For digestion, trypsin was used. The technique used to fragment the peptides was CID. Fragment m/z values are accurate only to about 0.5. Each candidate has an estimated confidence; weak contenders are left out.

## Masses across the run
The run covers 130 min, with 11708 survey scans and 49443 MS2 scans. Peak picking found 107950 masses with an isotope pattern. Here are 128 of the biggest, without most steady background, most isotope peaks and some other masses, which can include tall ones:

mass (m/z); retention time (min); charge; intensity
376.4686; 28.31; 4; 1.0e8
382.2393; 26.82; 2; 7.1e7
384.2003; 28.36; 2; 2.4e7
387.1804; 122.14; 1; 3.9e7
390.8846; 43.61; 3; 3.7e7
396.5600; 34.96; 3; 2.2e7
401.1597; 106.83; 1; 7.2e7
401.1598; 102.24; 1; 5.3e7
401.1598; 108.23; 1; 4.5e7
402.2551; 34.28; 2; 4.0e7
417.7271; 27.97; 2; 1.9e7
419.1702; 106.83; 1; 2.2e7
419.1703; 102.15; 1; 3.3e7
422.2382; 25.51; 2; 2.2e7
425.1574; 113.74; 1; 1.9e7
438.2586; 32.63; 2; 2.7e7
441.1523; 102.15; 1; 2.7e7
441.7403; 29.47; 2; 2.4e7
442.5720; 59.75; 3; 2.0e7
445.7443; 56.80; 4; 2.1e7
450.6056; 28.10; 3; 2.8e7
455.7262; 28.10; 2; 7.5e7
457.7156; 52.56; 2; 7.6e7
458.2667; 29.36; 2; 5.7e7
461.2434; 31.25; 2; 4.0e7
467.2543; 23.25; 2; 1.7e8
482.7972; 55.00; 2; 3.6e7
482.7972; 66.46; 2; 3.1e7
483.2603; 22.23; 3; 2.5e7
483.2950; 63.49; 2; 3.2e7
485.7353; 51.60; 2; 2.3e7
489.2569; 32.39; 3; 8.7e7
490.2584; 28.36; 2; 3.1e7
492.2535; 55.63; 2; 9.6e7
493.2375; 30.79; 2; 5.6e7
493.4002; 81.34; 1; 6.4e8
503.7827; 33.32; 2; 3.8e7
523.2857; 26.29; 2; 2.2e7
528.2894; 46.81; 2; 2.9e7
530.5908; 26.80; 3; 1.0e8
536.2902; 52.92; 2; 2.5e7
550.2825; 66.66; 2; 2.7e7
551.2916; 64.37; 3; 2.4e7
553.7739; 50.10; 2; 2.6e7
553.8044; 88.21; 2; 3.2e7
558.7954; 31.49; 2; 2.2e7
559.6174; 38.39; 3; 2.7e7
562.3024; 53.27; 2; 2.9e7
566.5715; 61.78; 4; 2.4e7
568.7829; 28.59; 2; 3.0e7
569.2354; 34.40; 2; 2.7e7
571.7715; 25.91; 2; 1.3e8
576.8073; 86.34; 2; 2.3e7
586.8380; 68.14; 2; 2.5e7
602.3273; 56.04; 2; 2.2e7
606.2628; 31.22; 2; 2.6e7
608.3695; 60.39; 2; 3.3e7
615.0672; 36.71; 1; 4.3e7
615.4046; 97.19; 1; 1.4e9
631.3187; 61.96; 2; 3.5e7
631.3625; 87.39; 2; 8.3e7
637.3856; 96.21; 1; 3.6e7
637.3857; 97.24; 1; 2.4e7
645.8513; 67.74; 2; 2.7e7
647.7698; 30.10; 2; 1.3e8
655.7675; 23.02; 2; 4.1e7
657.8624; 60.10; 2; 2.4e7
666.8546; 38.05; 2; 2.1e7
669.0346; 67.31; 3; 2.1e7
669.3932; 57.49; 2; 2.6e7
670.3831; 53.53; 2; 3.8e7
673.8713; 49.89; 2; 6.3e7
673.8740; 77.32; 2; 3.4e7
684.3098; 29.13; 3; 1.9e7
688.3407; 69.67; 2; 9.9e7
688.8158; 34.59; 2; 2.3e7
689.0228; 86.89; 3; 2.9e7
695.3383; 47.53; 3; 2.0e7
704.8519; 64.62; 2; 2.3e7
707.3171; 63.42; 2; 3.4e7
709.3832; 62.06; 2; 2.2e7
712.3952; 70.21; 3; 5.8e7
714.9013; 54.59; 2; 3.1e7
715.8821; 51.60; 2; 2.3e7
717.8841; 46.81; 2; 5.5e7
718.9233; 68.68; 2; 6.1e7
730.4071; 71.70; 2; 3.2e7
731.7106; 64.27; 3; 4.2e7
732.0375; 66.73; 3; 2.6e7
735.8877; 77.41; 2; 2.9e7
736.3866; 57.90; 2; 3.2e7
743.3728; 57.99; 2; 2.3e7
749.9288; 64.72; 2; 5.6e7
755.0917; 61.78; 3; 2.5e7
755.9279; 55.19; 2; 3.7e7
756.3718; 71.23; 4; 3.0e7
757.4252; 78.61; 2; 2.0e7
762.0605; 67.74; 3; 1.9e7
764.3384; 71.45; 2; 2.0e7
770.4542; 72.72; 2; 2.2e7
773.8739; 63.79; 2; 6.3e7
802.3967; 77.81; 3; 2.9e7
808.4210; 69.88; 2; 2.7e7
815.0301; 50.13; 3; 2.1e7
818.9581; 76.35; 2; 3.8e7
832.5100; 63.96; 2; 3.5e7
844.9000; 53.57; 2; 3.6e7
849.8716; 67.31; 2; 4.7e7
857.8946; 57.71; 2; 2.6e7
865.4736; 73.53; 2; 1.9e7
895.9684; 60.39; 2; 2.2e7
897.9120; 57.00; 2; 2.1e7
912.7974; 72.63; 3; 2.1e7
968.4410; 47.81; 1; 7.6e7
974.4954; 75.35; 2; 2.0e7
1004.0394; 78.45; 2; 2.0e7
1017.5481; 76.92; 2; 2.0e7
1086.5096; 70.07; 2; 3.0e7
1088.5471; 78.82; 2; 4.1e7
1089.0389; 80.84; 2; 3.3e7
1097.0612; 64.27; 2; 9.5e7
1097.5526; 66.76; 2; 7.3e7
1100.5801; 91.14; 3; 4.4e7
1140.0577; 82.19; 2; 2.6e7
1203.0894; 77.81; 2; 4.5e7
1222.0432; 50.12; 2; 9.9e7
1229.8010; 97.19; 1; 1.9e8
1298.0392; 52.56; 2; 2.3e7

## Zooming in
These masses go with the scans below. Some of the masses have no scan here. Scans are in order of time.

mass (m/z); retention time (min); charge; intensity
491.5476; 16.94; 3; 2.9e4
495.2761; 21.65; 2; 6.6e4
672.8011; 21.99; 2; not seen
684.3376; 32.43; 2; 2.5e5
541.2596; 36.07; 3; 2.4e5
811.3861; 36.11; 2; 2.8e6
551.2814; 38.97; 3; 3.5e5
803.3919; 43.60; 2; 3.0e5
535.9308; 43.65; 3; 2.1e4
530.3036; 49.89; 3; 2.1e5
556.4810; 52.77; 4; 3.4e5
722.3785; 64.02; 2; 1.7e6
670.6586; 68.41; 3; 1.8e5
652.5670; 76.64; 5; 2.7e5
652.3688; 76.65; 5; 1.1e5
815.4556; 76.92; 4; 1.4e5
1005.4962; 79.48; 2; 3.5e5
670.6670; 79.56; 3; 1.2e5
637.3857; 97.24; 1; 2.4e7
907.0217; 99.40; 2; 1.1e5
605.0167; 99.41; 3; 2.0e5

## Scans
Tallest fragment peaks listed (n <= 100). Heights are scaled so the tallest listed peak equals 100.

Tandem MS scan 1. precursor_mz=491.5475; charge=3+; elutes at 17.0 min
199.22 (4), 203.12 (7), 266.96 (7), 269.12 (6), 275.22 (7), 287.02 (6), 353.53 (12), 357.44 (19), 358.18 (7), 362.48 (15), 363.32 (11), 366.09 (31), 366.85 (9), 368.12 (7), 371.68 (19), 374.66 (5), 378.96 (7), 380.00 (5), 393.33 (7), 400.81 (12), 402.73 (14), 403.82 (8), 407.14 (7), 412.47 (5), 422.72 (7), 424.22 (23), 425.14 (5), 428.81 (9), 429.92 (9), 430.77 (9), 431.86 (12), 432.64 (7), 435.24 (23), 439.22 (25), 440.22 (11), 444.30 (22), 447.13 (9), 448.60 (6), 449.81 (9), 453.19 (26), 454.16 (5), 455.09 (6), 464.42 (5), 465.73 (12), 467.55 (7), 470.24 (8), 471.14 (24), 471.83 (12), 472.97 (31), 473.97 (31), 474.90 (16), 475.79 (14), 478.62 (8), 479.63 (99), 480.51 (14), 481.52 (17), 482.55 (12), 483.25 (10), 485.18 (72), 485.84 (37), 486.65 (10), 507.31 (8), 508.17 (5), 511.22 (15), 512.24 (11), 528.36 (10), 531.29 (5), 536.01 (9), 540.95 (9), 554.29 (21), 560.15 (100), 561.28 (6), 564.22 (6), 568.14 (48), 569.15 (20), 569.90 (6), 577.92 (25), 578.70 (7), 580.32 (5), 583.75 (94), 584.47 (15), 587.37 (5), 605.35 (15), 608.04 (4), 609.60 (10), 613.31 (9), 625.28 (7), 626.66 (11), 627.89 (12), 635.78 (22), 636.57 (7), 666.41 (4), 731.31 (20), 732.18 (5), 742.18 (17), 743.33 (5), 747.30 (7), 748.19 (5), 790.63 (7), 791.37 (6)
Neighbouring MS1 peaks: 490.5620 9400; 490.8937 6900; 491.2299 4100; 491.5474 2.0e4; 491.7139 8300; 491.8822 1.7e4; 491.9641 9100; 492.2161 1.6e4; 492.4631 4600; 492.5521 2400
Interpreted peaks: 203.12 = b2, 366.09 = y7++, 371.68 = b7++, 424.22 = y4, 425.14 = y4 isotope, 430.77 = y8++, 453.19 = b8++, 473.97 = y9++, 485.84 = prec-H2O+++, 511.22 = y5, 568.14 = y6, 569.15 = y6 isotope, 613.31 = b6, 731.31 = y7, 732.18 = y7 isotope, 742.18 = b7, 743.33 = b7 isotope
Candidates, best first:
1) TTEHGSEYGSGYGK (very strong, 99%)

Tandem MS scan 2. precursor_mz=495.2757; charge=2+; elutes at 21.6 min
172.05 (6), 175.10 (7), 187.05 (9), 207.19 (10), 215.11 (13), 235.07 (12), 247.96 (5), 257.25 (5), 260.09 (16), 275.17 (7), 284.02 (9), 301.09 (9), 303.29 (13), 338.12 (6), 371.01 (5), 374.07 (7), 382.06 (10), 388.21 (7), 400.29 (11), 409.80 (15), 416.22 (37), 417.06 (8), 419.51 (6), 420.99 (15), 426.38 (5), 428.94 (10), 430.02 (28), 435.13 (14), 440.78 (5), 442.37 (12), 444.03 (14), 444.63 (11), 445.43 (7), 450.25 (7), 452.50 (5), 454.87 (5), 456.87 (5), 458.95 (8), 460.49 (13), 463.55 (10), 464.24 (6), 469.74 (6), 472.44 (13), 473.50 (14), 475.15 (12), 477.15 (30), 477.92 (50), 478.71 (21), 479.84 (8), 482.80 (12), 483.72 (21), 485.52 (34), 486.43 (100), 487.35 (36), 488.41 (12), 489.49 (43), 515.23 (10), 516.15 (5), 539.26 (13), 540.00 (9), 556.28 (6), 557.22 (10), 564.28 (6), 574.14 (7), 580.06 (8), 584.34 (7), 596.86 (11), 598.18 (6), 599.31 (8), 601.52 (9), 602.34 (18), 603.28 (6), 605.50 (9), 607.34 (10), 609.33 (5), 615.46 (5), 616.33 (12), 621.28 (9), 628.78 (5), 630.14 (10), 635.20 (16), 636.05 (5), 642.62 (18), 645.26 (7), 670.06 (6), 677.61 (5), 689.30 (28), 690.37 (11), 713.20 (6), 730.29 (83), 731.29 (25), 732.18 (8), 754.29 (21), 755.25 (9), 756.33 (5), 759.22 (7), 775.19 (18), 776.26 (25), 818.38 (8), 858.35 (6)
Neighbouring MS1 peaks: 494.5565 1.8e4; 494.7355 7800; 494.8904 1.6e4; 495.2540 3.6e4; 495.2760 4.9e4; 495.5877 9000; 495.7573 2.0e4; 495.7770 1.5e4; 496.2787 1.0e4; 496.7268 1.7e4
Interpreted peaks: 260.09 = b2 or y2, 486.43 = prec-H2O++, 616.33 = y5 or b5, 730.29 = y6 or b6, 858.35 = y7
Candidates, best first:
1) MKNELNIK (weak, 60%)
2) none of these (weak, 40%)

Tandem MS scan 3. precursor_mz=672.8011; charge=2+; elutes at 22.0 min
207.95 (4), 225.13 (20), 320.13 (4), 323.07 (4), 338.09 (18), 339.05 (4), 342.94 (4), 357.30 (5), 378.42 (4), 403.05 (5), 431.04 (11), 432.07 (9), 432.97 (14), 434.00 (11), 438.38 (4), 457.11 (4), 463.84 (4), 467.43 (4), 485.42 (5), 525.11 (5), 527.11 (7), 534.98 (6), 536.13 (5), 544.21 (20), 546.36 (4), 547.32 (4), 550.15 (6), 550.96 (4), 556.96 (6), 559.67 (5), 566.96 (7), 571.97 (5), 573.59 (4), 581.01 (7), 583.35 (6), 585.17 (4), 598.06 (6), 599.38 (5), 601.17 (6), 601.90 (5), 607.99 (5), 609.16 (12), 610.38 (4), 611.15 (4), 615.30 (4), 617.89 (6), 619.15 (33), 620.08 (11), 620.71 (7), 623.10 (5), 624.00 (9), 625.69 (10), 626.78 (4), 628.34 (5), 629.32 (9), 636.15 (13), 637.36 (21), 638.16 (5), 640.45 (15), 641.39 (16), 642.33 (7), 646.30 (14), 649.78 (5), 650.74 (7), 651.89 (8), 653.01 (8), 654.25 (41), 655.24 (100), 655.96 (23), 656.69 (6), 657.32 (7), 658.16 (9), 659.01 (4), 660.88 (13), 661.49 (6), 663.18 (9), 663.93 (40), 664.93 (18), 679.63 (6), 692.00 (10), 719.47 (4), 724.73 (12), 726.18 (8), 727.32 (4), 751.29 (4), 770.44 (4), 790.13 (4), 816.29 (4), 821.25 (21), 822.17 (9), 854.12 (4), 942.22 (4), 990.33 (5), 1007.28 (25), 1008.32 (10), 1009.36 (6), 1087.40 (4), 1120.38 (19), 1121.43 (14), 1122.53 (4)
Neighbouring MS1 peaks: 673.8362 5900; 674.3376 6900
Interpreted peaks: 225.13 = b2, 320.13 = b3-H2O, 338.09 = b3, 403.05 = y3, 601.17 = y5-H2O, 619.15 = y5, 620.08 = y5 isotope, 629.32 = y10++, 663.93 = prec-H2O++, 726.18 = b6, 727.32 = b6 isotope, 821.25 = y7, 822.17 = y7 isotope, 942.22 = b8, 990.33 = y8-NH3, 1007.28 = y8, 1008.32 = y8 isotope, 1120.38 = y9, 1121.43 = y9 isotope
Candidates, best first:
1) SHIWSDTDNNR (strong, 95%)

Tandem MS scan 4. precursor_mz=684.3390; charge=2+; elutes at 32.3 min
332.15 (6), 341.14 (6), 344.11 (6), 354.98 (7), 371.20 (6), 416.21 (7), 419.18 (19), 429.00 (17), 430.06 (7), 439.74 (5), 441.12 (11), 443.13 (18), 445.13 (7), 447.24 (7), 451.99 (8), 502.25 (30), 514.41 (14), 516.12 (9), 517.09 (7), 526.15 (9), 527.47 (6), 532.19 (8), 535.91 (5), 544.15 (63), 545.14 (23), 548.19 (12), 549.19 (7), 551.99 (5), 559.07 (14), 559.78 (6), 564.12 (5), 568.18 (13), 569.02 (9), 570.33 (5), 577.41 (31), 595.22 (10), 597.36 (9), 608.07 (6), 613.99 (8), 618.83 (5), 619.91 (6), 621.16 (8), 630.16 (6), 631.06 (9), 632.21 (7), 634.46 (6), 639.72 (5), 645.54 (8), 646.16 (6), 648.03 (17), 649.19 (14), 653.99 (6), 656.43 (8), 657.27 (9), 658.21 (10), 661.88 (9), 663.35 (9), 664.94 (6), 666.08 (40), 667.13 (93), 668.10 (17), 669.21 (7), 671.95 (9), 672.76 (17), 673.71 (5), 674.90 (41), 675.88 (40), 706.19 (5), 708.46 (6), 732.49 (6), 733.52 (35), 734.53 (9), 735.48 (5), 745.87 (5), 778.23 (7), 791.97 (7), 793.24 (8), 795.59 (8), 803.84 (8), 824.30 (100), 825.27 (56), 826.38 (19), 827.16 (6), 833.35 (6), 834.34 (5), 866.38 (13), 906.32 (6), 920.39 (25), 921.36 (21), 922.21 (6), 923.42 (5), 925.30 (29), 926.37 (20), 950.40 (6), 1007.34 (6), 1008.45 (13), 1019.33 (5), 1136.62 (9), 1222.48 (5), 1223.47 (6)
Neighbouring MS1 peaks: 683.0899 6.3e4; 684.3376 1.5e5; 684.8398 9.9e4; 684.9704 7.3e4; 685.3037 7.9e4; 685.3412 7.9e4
Interpreted peaks: 344.11 = b3, 443.13 = b4, 502.25 = y4, 516.12 = a5, 526.15 = b5-H2O, 544.15 = b5, 545.14 = b5 isotope, 577.41 = y10++, 630.16 = y5, 674.90 = prec-H2O++, 824.30 = y7, 825.27 = y7 isotope, 866.38 = b8, 925.30 = y8, 926.37 = y8 isotope
Candidates, best first:
1) DVEVTPPQPEEK (moderate, 70%)
2) none of these (very weak, 30%)

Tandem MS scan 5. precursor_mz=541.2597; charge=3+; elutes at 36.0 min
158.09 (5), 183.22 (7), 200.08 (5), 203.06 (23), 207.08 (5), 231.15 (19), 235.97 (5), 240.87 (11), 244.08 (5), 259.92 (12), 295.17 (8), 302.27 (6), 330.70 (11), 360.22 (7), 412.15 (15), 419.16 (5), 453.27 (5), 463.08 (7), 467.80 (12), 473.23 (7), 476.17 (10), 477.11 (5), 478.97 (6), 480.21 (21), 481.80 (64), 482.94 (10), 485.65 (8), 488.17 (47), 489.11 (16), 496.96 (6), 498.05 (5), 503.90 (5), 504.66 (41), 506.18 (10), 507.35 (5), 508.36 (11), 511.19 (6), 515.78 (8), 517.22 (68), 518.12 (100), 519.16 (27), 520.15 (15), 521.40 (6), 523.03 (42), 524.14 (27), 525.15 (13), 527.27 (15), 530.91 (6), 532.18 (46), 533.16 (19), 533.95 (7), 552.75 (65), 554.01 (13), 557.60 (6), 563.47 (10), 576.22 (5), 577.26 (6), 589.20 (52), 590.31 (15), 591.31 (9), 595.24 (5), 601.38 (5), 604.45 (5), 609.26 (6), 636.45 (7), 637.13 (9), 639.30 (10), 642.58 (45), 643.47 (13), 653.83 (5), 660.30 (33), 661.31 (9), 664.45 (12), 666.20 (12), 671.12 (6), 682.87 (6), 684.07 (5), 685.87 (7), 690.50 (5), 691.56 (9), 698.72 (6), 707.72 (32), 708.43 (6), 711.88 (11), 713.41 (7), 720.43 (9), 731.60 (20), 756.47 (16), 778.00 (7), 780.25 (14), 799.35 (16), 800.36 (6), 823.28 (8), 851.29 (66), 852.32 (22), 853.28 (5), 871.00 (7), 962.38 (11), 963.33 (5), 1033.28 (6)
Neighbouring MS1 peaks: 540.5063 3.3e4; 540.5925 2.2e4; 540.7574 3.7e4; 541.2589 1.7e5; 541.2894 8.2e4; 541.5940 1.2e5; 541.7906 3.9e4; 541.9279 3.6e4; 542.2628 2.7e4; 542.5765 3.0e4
Interpreted peaks: 200.08 = b2, 330.70 = y6++, 412.15 = y7++ or b5-NH3, 476.17 = y8++, 481.80 = b9++, 508.36 = b10-H2O++, 517.22 = b10++, 518.12 = y4, 519.16 = y4 isotope, 552.75 = b11++, 589.20 = y5, 590.31 = y5 isotope, 660.30 = y6, 661.31 = y6 isotope, 711.88 = y13++, 799.35 = b8, 800.36 = b8 isotope, 823.28 = y7, 962.38 = b9, 963.33 = b9 isotope
Candidates, best first:
1) AQASALEQYAAPNC(cam)K (strong, 90%)

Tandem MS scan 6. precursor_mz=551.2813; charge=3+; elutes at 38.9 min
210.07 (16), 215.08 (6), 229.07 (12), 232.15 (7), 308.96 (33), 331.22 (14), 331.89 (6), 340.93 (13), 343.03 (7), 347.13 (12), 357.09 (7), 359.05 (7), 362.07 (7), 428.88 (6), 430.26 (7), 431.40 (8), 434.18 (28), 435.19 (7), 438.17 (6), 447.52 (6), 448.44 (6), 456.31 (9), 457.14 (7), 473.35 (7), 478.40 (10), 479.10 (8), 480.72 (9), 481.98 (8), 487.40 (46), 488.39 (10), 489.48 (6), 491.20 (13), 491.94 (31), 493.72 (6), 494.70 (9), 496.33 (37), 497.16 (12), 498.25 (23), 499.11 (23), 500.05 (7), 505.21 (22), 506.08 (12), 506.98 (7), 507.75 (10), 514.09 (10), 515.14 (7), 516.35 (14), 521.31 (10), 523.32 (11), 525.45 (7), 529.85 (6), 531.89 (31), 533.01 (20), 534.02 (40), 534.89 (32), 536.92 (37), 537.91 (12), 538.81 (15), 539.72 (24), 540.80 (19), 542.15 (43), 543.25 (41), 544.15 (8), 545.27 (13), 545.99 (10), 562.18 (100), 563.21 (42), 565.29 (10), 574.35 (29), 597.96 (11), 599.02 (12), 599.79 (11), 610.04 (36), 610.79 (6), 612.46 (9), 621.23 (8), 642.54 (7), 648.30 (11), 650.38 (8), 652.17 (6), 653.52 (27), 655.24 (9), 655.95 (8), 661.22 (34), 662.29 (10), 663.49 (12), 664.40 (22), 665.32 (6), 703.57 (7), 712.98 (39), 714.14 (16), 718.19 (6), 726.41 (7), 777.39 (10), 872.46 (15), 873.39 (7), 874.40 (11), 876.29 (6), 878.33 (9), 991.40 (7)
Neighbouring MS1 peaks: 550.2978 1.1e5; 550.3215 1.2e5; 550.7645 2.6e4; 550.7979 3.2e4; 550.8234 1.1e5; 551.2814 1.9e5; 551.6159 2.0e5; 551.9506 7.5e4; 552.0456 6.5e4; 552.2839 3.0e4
Interpreted peaks: 215.08 = y2-NH3, 232.15 = y2, 347.13 = y3, 434.18 = y4, 435.19 = y4 isotope, 438.17 = y9++, 487.40 = b9-H2O++, 494.70 = y10++, 496.33 = b9++, 505.21 = y5, 536.92 = b10-H2O++, 545.99 = b10++, 562.18 = y6, 563.21 = y6 isotope, 565.29 = b11-H2O++, 574.35 = b11++, 610.04 = b12++, 653.52 = b13++, 661.22 = y7, 662.29 = y7 isotope, 777.39 = b7, 878.33 = b8, 991.40 = b9
Candidates, best first:
1) EKGGYEITIVGASDGR (very strong, 99%)

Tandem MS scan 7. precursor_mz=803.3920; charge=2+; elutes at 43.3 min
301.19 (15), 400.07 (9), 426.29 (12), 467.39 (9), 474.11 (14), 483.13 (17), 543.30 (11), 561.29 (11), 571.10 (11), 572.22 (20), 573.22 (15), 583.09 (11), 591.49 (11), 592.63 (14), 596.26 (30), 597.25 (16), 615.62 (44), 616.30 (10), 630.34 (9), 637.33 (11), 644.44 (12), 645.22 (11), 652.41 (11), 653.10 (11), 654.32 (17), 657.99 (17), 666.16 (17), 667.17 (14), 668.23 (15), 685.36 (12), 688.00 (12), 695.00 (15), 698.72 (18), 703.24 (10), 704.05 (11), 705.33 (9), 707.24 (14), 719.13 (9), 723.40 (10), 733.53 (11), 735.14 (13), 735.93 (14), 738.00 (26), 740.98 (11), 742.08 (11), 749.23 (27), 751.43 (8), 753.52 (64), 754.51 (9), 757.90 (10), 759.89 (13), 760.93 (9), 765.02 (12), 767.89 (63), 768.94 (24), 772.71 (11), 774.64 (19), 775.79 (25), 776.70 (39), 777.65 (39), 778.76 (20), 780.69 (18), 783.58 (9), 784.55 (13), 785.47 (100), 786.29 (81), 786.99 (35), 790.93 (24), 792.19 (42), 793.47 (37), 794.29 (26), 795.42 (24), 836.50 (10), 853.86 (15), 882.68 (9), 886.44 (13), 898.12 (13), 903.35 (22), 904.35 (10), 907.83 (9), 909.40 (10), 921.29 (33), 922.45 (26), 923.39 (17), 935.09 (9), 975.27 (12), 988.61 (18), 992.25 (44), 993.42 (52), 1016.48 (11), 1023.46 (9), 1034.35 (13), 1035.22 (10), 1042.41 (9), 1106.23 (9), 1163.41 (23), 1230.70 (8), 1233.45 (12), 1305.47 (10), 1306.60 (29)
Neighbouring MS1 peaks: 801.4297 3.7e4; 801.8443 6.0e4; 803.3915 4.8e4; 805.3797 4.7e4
Interpreted peaks: 301.19 = y3, 400.07 = y4, 483.13 = b6-H2O, 572.22 = y6, 596.26 = b7-H2O, 735.14 = y7, 792.19 = y8, 921.29 = y9, 992.25 = y10, 1034.35 = b11, 1035.22 = b11 isotope, 1233.45 = y13, 1305.47 = b14
Candidates, best first:
1) EATAAGLAEGYGDVGPK (very strong, 99%)

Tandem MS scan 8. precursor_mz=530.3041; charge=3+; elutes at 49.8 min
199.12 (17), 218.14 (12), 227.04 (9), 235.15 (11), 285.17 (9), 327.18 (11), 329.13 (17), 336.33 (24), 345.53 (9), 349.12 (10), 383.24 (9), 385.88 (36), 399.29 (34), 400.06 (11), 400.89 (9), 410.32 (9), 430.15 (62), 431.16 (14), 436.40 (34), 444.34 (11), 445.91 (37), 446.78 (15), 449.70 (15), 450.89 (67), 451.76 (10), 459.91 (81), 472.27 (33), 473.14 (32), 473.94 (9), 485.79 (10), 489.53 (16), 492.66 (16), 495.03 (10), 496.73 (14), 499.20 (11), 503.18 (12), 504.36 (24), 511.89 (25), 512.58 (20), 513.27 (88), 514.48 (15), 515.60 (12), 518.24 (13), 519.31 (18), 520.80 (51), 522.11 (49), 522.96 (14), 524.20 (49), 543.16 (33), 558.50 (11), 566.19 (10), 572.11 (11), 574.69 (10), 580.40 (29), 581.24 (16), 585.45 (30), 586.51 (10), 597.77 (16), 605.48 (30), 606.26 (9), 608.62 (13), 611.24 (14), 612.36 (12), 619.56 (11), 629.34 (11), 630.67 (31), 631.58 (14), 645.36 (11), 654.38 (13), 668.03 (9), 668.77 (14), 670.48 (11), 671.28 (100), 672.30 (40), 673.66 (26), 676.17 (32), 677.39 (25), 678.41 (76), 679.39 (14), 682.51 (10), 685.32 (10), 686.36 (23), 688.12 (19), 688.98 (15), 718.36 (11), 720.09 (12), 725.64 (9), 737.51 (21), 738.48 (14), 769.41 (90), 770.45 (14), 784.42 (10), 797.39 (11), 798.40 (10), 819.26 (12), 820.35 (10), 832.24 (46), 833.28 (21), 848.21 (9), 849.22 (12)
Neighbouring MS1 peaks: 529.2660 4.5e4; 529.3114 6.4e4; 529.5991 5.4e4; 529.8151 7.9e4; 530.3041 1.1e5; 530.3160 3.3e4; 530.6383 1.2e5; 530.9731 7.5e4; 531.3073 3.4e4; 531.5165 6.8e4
Interpreted peaks: 218.14 = y2, 385.88 = y7++, 410.32 = b7++, 430.15 = y4, 431.16 = y4 isotope, 436.40 = y8++, 459.91 = b8++, 543.16 = y5, 580.40 = b10++, 671.28 = y6, 672.30 = y6 isotope, 686.36 = b12++, 688.12 = y12++, 718.36 = b6, 819.26 = b7
Candidates, best first:
1) VDKVYLTVQLPDAK (very strong, 99%)

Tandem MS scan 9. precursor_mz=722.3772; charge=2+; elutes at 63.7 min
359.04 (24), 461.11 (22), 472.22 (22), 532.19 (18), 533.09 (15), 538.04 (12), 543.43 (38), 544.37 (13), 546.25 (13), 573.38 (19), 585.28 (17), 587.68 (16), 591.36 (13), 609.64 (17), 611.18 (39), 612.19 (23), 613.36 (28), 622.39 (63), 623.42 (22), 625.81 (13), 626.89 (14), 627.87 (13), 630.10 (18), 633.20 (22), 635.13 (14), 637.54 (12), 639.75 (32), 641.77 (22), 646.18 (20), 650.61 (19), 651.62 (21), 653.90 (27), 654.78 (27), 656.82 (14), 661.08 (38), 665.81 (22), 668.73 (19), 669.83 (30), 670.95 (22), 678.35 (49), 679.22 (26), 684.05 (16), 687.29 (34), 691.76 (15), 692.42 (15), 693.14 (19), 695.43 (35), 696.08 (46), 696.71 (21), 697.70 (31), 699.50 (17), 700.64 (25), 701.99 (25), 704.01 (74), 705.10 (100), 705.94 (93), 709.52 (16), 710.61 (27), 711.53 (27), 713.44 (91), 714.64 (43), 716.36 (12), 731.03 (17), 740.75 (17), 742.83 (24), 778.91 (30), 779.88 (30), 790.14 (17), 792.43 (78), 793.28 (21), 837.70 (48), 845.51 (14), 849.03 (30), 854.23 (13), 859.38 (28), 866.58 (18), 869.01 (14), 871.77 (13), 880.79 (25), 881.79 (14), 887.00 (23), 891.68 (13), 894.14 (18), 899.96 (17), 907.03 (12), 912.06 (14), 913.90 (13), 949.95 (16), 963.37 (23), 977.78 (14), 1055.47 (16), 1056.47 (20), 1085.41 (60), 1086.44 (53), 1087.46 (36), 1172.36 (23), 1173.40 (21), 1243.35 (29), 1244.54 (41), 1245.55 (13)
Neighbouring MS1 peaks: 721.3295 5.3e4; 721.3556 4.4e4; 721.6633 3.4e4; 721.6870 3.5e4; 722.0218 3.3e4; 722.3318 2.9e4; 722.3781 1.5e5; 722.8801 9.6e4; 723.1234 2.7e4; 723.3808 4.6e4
Interpreted peaks: 359.04 = b4, 461.11 = y4, 532.19 = y5, 543.43 = y10++, 585.28 = b6, 622.39 = y12++, 713.44 = prec-H2O++, 859.38 = y8, 1085.41 = y10
Candidates, best first:
1) TVASPEDVIAGWAK (strong, 90%)

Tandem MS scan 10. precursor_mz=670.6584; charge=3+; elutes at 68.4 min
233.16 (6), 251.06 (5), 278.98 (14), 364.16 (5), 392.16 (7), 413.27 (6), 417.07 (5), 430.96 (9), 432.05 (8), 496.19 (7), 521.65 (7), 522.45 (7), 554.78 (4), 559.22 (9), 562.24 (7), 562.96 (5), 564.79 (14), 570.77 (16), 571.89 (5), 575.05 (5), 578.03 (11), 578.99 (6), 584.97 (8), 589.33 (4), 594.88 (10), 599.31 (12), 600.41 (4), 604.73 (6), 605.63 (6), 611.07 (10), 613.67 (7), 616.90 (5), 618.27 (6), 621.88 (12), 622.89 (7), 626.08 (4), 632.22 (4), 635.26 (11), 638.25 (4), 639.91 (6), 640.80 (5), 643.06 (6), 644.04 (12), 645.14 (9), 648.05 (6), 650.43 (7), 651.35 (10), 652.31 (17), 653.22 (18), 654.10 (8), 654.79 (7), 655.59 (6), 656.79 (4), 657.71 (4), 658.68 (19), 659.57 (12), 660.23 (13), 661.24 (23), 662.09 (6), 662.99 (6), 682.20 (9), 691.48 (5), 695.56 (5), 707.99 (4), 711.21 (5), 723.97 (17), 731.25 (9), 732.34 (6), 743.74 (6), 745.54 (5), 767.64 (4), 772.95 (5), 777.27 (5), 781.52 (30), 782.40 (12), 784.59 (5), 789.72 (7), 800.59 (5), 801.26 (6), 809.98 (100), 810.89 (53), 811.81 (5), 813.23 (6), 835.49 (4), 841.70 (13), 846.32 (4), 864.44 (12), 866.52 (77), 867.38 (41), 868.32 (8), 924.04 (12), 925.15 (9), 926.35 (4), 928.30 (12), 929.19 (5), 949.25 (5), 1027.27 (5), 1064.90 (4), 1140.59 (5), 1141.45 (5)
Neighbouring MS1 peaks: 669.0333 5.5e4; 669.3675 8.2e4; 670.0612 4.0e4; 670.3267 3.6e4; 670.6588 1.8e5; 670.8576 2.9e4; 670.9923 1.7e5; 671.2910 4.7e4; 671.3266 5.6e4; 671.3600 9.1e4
Interpreted peaks: 251.06 = a2, 278.98 = b2, 364.16 = a3, 392.16 = b3, 578.03 = y17+++, 621.88 = y12++, 660.23 = y6, 695.56 = y13++, 723.97 = y14++, 731.25 = y7, 781.52 = y15++, 809.98 = y16++, 866.52 = y17++
Candidates, best first:
1) YDIGN(deam)GFGHFGIAVEDVAK (moderate, 70%)
2) none of these (very weak, 30%)

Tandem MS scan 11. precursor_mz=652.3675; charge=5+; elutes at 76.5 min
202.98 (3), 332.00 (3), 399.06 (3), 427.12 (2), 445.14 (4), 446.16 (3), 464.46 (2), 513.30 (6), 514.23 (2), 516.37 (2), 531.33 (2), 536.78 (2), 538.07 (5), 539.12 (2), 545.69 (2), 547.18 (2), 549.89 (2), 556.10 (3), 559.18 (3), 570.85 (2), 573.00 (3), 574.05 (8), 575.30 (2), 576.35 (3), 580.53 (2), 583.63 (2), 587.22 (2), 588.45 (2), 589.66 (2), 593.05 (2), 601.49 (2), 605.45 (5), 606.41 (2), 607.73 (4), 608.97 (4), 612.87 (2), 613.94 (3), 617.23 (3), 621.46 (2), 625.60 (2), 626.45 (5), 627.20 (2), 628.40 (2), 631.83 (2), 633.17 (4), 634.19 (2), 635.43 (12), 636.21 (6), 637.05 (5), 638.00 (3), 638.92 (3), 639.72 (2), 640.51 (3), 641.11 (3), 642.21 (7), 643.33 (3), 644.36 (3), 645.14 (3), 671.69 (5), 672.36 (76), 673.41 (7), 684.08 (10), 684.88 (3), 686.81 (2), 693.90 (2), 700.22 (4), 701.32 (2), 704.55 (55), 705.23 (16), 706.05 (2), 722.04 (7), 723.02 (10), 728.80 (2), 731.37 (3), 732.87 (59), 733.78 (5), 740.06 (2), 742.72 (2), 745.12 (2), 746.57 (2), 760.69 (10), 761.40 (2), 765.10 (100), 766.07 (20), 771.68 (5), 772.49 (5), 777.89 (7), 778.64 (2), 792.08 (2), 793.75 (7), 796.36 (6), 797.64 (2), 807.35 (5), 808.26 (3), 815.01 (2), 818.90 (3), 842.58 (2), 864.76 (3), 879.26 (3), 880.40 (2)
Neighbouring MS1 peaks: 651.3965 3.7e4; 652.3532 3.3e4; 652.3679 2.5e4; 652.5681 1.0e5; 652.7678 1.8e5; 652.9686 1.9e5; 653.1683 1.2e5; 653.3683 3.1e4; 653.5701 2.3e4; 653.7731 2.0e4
Interpreted peaks: 202.98 = b2, 445.14 = b4, 574.05 = b5, 684.08 = y19+++
Candidates, best first:
1) SDELEPTRPAIPILLAVGAVHQHLIQNGLR (moderate, 70%)
2) none of these (very weak, 30%)

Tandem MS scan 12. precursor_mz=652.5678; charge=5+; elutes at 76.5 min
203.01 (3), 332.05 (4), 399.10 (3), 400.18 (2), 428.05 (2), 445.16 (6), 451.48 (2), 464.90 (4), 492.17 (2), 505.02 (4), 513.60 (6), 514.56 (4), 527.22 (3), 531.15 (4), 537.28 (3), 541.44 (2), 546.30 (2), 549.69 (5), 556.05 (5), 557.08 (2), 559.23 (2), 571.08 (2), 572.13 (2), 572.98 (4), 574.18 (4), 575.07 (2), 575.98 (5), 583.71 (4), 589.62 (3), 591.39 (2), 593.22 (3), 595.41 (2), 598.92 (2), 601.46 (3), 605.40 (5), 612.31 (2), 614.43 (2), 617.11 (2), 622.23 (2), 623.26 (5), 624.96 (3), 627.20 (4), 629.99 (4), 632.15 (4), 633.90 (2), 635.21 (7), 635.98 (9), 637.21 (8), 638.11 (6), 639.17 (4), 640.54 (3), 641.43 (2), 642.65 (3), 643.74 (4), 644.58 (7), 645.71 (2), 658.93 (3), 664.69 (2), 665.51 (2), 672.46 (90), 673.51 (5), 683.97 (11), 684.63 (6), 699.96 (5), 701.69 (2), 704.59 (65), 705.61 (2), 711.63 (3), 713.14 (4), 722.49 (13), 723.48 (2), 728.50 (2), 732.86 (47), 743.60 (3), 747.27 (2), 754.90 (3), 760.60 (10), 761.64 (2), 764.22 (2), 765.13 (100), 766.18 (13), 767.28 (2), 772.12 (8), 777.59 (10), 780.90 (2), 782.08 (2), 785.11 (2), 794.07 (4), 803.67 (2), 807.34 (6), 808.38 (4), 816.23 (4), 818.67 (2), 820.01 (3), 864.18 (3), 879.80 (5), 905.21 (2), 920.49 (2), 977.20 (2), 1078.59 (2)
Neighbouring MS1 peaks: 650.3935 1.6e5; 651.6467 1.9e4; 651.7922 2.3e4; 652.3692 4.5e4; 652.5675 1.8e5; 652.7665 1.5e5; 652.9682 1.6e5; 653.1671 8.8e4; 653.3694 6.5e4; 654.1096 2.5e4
Interpreted peaks: 203.01 = b2, 332.05 = b3, 445.16 = b4, 574.18 = b5, 722.49 = y13++, 772.12 = y14++ or b7
Candidates, best first:
1) SDELEPTRPAIPILLAVGAVHQHLIQN(deam)GLR (strong, 85%)
2) SDELEPTRPAIPILLAVGAVHQHLIQ(deam)NGLR (very weak, 5%)

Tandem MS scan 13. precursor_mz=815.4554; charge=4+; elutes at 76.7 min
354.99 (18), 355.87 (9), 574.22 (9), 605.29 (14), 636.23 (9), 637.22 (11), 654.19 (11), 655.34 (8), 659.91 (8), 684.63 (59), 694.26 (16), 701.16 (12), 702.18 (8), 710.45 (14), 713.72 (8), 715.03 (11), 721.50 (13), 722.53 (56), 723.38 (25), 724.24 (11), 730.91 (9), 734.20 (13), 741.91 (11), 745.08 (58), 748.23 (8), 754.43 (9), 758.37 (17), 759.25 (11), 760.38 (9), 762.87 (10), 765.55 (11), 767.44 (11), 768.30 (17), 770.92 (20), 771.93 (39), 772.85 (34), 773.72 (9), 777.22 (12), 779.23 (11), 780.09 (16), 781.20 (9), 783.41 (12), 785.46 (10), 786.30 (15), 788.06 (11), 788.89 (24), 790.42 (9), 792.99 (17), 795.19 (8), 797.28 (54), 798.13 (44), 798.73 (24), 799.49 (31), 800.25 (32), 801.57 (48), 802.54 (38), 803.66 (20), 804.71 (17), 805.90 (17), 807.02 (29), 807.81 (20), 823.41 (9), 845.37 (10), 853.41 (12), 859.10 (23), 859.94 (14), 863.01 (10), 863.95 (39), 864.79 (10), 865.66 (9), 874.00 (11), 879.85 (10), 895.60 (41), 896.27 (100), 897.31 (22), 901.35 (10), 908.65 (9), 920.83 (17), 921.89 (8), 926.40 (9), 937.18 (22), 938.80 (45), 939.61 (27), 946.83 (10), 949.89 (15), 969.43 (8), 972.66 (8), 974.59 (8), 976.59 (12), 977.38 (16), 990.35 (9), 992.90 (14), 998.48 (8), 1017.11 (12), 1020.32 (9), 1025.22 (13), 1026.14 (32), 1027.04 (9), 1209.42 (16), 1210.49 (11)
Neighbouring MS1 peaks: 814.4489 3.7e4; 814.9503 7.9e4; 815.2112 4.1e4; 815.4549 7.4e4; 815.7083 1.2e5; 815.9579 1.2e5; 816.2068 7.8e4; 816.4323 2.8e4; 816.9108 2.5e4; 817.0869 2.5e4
Interpreted peaks: 574.22 = b5, 722.53 = y13++, 771.93 = y14++, 823.41 = b15++, 859.10 = b16++, 863.95 = y16++, 896.27 = y25+++, 908.65 = b17++, 920.83 = y17++, 937.18 = b18++, 972.66 = b19++, 977.38 = y18++
Candidates, best first:
1) SDELEPTRPAIPILLAVGAVHQHLIQN(deam)GLR (moderate, 80%)
2) SDELEPTRPAIPILLAVGAVHQHLIQ(deam)NGLR (very weak, 5%)
3) none of these (very weak, 15%)

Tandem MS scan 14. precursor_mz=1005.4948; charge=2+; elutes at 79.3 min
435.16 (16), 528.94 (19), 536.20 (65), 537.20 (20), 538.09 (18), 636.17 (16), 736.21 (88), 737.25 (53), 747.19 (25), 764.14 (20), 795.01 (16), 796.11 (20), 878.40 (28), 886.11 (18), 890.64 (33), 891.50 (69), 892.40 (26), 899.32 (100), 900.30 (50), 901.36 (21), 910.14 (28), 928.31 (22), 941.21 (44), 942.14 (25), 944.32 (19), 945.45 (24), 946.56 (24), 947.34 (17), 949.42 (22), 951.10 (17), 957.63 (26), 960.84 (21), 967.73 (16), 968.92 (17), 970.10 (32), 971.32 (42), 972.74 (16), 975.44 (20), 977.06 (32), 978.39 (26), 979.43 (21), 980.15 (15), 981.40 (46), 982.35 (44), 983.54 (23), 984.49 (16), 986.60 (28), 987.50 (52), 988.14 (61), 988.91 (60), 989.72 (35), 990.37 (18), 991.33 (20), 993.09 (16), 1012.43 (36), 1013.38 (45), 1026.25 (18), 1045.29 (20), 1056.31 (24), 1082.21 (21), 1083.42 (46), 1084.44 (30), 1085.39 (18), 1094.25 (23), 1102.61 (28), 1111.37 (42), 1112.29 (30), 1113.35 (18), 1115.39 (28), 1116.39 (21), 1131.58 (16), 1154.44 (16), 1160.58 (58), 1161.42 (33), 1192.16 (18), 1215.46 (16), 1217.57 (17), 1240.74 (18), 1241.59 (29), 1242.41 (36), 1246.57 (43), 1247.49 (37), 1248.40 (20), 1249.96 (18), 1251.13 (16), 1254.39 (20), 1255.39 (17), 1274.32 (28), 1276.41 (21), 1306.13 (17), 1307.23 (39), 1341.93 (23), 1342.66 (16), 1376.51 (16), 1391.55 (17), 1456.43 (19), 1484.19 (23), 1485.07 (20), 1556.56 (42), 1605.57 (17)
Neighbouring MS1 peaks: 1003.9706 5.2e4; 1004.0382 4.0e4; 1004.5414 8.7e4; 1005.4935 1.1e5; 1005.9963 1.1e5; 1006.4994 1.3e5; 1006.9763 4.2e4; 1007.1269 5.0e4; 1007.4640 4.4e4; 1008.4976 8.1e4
Interpreted peaks: 435.16 = y3, 536.20 = y4, 537.20 = y4 isotope, 736.21 = y6, 737.25 = y6 isotope, 747.19 = b6-NH3, 764.14 = b6, 899.32 = y7, 900.30 = y7 isotope, 910.14 = b7-NH3, 1012.43 = y8, 1083.42 = y9, 1084.44 = y9 isotope, 1111.37 = b9, 1112.29 = b9 isotope, 1246.57 = y10, 1247.49 = y10 isotope, 1456.43 = b12-H2O
Candidates, best first:
1) LYEDNEYALYTVTLFR (very strong, 99%)

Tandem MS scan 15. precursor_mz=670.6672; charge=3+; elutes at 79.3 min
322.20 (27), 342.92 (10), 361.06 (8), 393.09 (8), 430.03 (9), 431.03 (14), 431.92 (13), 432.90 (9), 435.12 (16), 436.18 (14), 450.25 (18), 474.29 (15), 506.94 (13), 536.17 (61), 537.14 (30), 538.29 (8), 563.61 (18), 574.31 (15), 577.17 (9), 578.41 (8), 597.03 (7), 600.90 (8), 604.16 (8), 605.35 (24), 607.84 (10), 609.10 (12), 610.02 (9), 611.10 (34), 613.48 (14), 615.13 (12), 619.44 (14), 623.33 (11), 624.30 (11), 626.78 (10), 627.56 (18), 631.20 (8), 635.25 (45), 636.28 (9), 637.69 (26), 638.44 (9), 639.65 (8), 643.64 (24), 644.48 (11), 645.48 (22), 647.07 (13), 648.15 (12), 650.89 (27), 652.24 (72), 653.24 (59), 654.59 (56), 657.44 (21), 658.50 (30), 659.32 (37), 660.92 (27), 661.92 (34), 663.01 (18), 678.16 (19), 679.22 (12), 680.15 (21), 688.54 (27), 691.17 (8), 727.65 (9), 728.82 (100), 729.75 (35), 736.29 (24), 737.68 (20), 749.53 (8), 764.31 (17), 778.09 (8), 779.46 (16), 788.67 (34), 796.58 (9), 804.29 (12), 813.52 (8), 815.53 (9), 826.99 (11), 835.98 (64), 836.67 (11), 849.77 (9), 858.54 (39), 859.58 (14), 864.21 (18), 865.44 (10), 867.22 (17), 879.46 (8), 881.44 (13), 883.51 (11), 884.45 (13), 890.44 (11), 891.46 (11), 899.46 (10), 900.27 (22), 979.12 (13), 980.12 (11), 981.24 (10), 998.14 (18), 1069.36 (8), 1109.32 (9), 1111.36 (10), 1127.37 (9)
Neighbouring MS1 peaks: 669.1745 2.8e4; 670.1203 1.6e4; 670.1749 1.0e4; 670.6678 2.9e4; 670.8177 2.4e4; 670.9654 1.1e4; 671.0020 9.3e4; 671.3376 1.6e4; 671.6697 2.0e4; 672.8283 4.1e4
Same neutral mass as scan 14, in a different charge state and at about the same time. Shared peaks include that scan's b9, y3, y4, y6 and y7.
Interpreted peaks: 322.20 = y2, 435.12 = y3, 506.94 = y8++, 536.17 = y4, 635.25 = y5, 636.28 = y5 isotope, 637.69 = b10++, 688.54 = y11++ or b11++, 728.82 = b12-H2O++, 736.29 = y6, 737.68 = b12++, 788.67 = b13++, 835.98 = b14-H2O++, 867.22 = y14++, 899.46 = y7, 1111.36 = b9
Candidates, best first:
1) LYEDNEYALYTVTLFR (very strong, 99%)

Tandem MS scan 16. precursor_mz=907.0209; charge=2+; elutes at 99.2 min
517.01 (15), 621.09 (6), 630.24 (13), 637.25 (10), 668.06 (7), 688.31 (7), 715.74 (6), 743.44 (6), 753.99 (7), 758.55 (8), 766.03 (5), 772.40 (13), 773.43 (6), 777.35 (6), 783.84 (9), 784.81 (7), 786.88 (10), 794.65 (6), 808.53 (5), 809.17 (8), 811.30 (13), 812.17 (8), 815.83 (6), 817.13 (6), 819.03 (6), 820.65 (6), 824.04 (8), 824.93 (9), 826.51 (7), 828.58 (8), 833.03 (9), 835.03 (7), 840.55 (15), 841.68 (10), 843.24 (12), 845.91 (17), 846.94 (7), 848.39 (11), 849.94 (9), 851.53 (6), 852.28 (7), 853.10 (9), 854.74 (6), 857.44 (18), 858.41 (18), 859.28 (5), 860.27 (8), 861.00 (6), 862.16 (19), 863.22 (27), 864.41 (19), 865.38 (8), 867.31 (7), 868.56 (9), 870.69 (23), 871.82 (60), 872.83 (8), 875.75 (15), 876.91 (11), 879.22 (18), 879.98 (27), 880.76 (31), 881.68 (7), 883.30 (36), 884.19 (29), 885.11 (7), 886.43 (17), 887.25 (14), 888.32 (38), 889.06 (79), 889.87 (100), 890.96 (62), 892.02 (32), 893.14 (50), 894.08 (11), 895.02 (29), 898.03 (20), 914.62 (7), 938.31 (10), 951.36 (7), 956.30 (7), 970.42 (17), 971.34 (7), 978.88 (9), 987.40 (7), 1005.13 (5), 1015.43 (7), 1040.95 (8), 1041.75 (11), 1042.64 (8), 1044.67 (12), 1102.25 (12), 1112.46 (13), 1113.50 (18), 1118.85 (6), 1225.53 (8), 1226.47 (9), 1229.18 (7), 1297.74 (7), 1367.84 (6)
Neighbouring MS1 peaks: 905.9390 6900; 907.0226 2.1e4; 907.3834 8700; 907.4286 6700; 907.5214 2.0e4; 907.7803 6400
Interpreted peaks: 517.01 = y5, 630.24 = y6, 772.40 = b7, 773.43 = b7 isotope, 843.24 = b8 or y16++, 857.44 = y8, 898.03 = prec-H2O++, 970.42 = y9, 971.34 = y9 isotope, 1112.46 = y11, 1225.53 = y12, 1367.84 = b13
Candidates, best first:
1) QAQFLLAAIQVIAEAAR (strong, 90%)

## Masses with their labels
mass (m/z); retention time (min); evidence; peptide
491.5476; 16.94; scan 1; TTEHGSEYGSGYGK
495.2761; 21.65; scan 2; MKNELNIK (uncertain)
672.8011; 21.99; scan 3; SHIWSDTDNNR
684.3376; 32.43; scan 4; DVEVTPPQPEEK (uncertain)
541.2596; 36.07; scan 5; AQASALEQYAAPNC(cam)K
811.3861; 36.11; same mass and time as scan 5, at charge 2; AQASALEQYAAPNC(cam)K
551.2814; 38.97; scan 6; EKGGYEITIVGASDGR
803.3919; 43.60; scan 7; EATAAGLAEGYGDVGPK
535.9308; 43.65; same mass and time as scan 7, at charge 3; EATAAGLAEGYGDVGPK
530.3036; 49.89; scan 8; VDKVYLTVQLPDAK
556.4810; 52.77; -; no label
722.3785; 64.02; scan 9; TVASPEDVIAGWAK
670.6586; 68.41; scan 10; YDIGN(deam)GFGHFGIAVEDVAK (uncertain)
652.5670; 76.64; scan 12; SDELEPTRPAIPILLAVGAVHQHLIQN(deam)GLR (site uncertain)
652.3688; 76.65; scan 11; SDELEPTRPAIPILLAVGAVHQHLIQNGLR (uncertain)
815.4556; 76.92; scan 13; SDELEPTRPAIPILLAVGAVHQHLIQN(deam)GLR (site uncertain)
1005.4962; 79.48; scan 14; LYEDNEYALYTVTLFR
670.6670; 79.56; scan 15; LYEDNEYALYTVTLFR
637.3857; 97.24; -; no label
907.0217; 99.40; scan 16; QAQFLLAAIQVIAEAAR
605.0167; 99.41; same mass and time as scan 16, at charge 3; QAQFLLAAIQVIAEAAR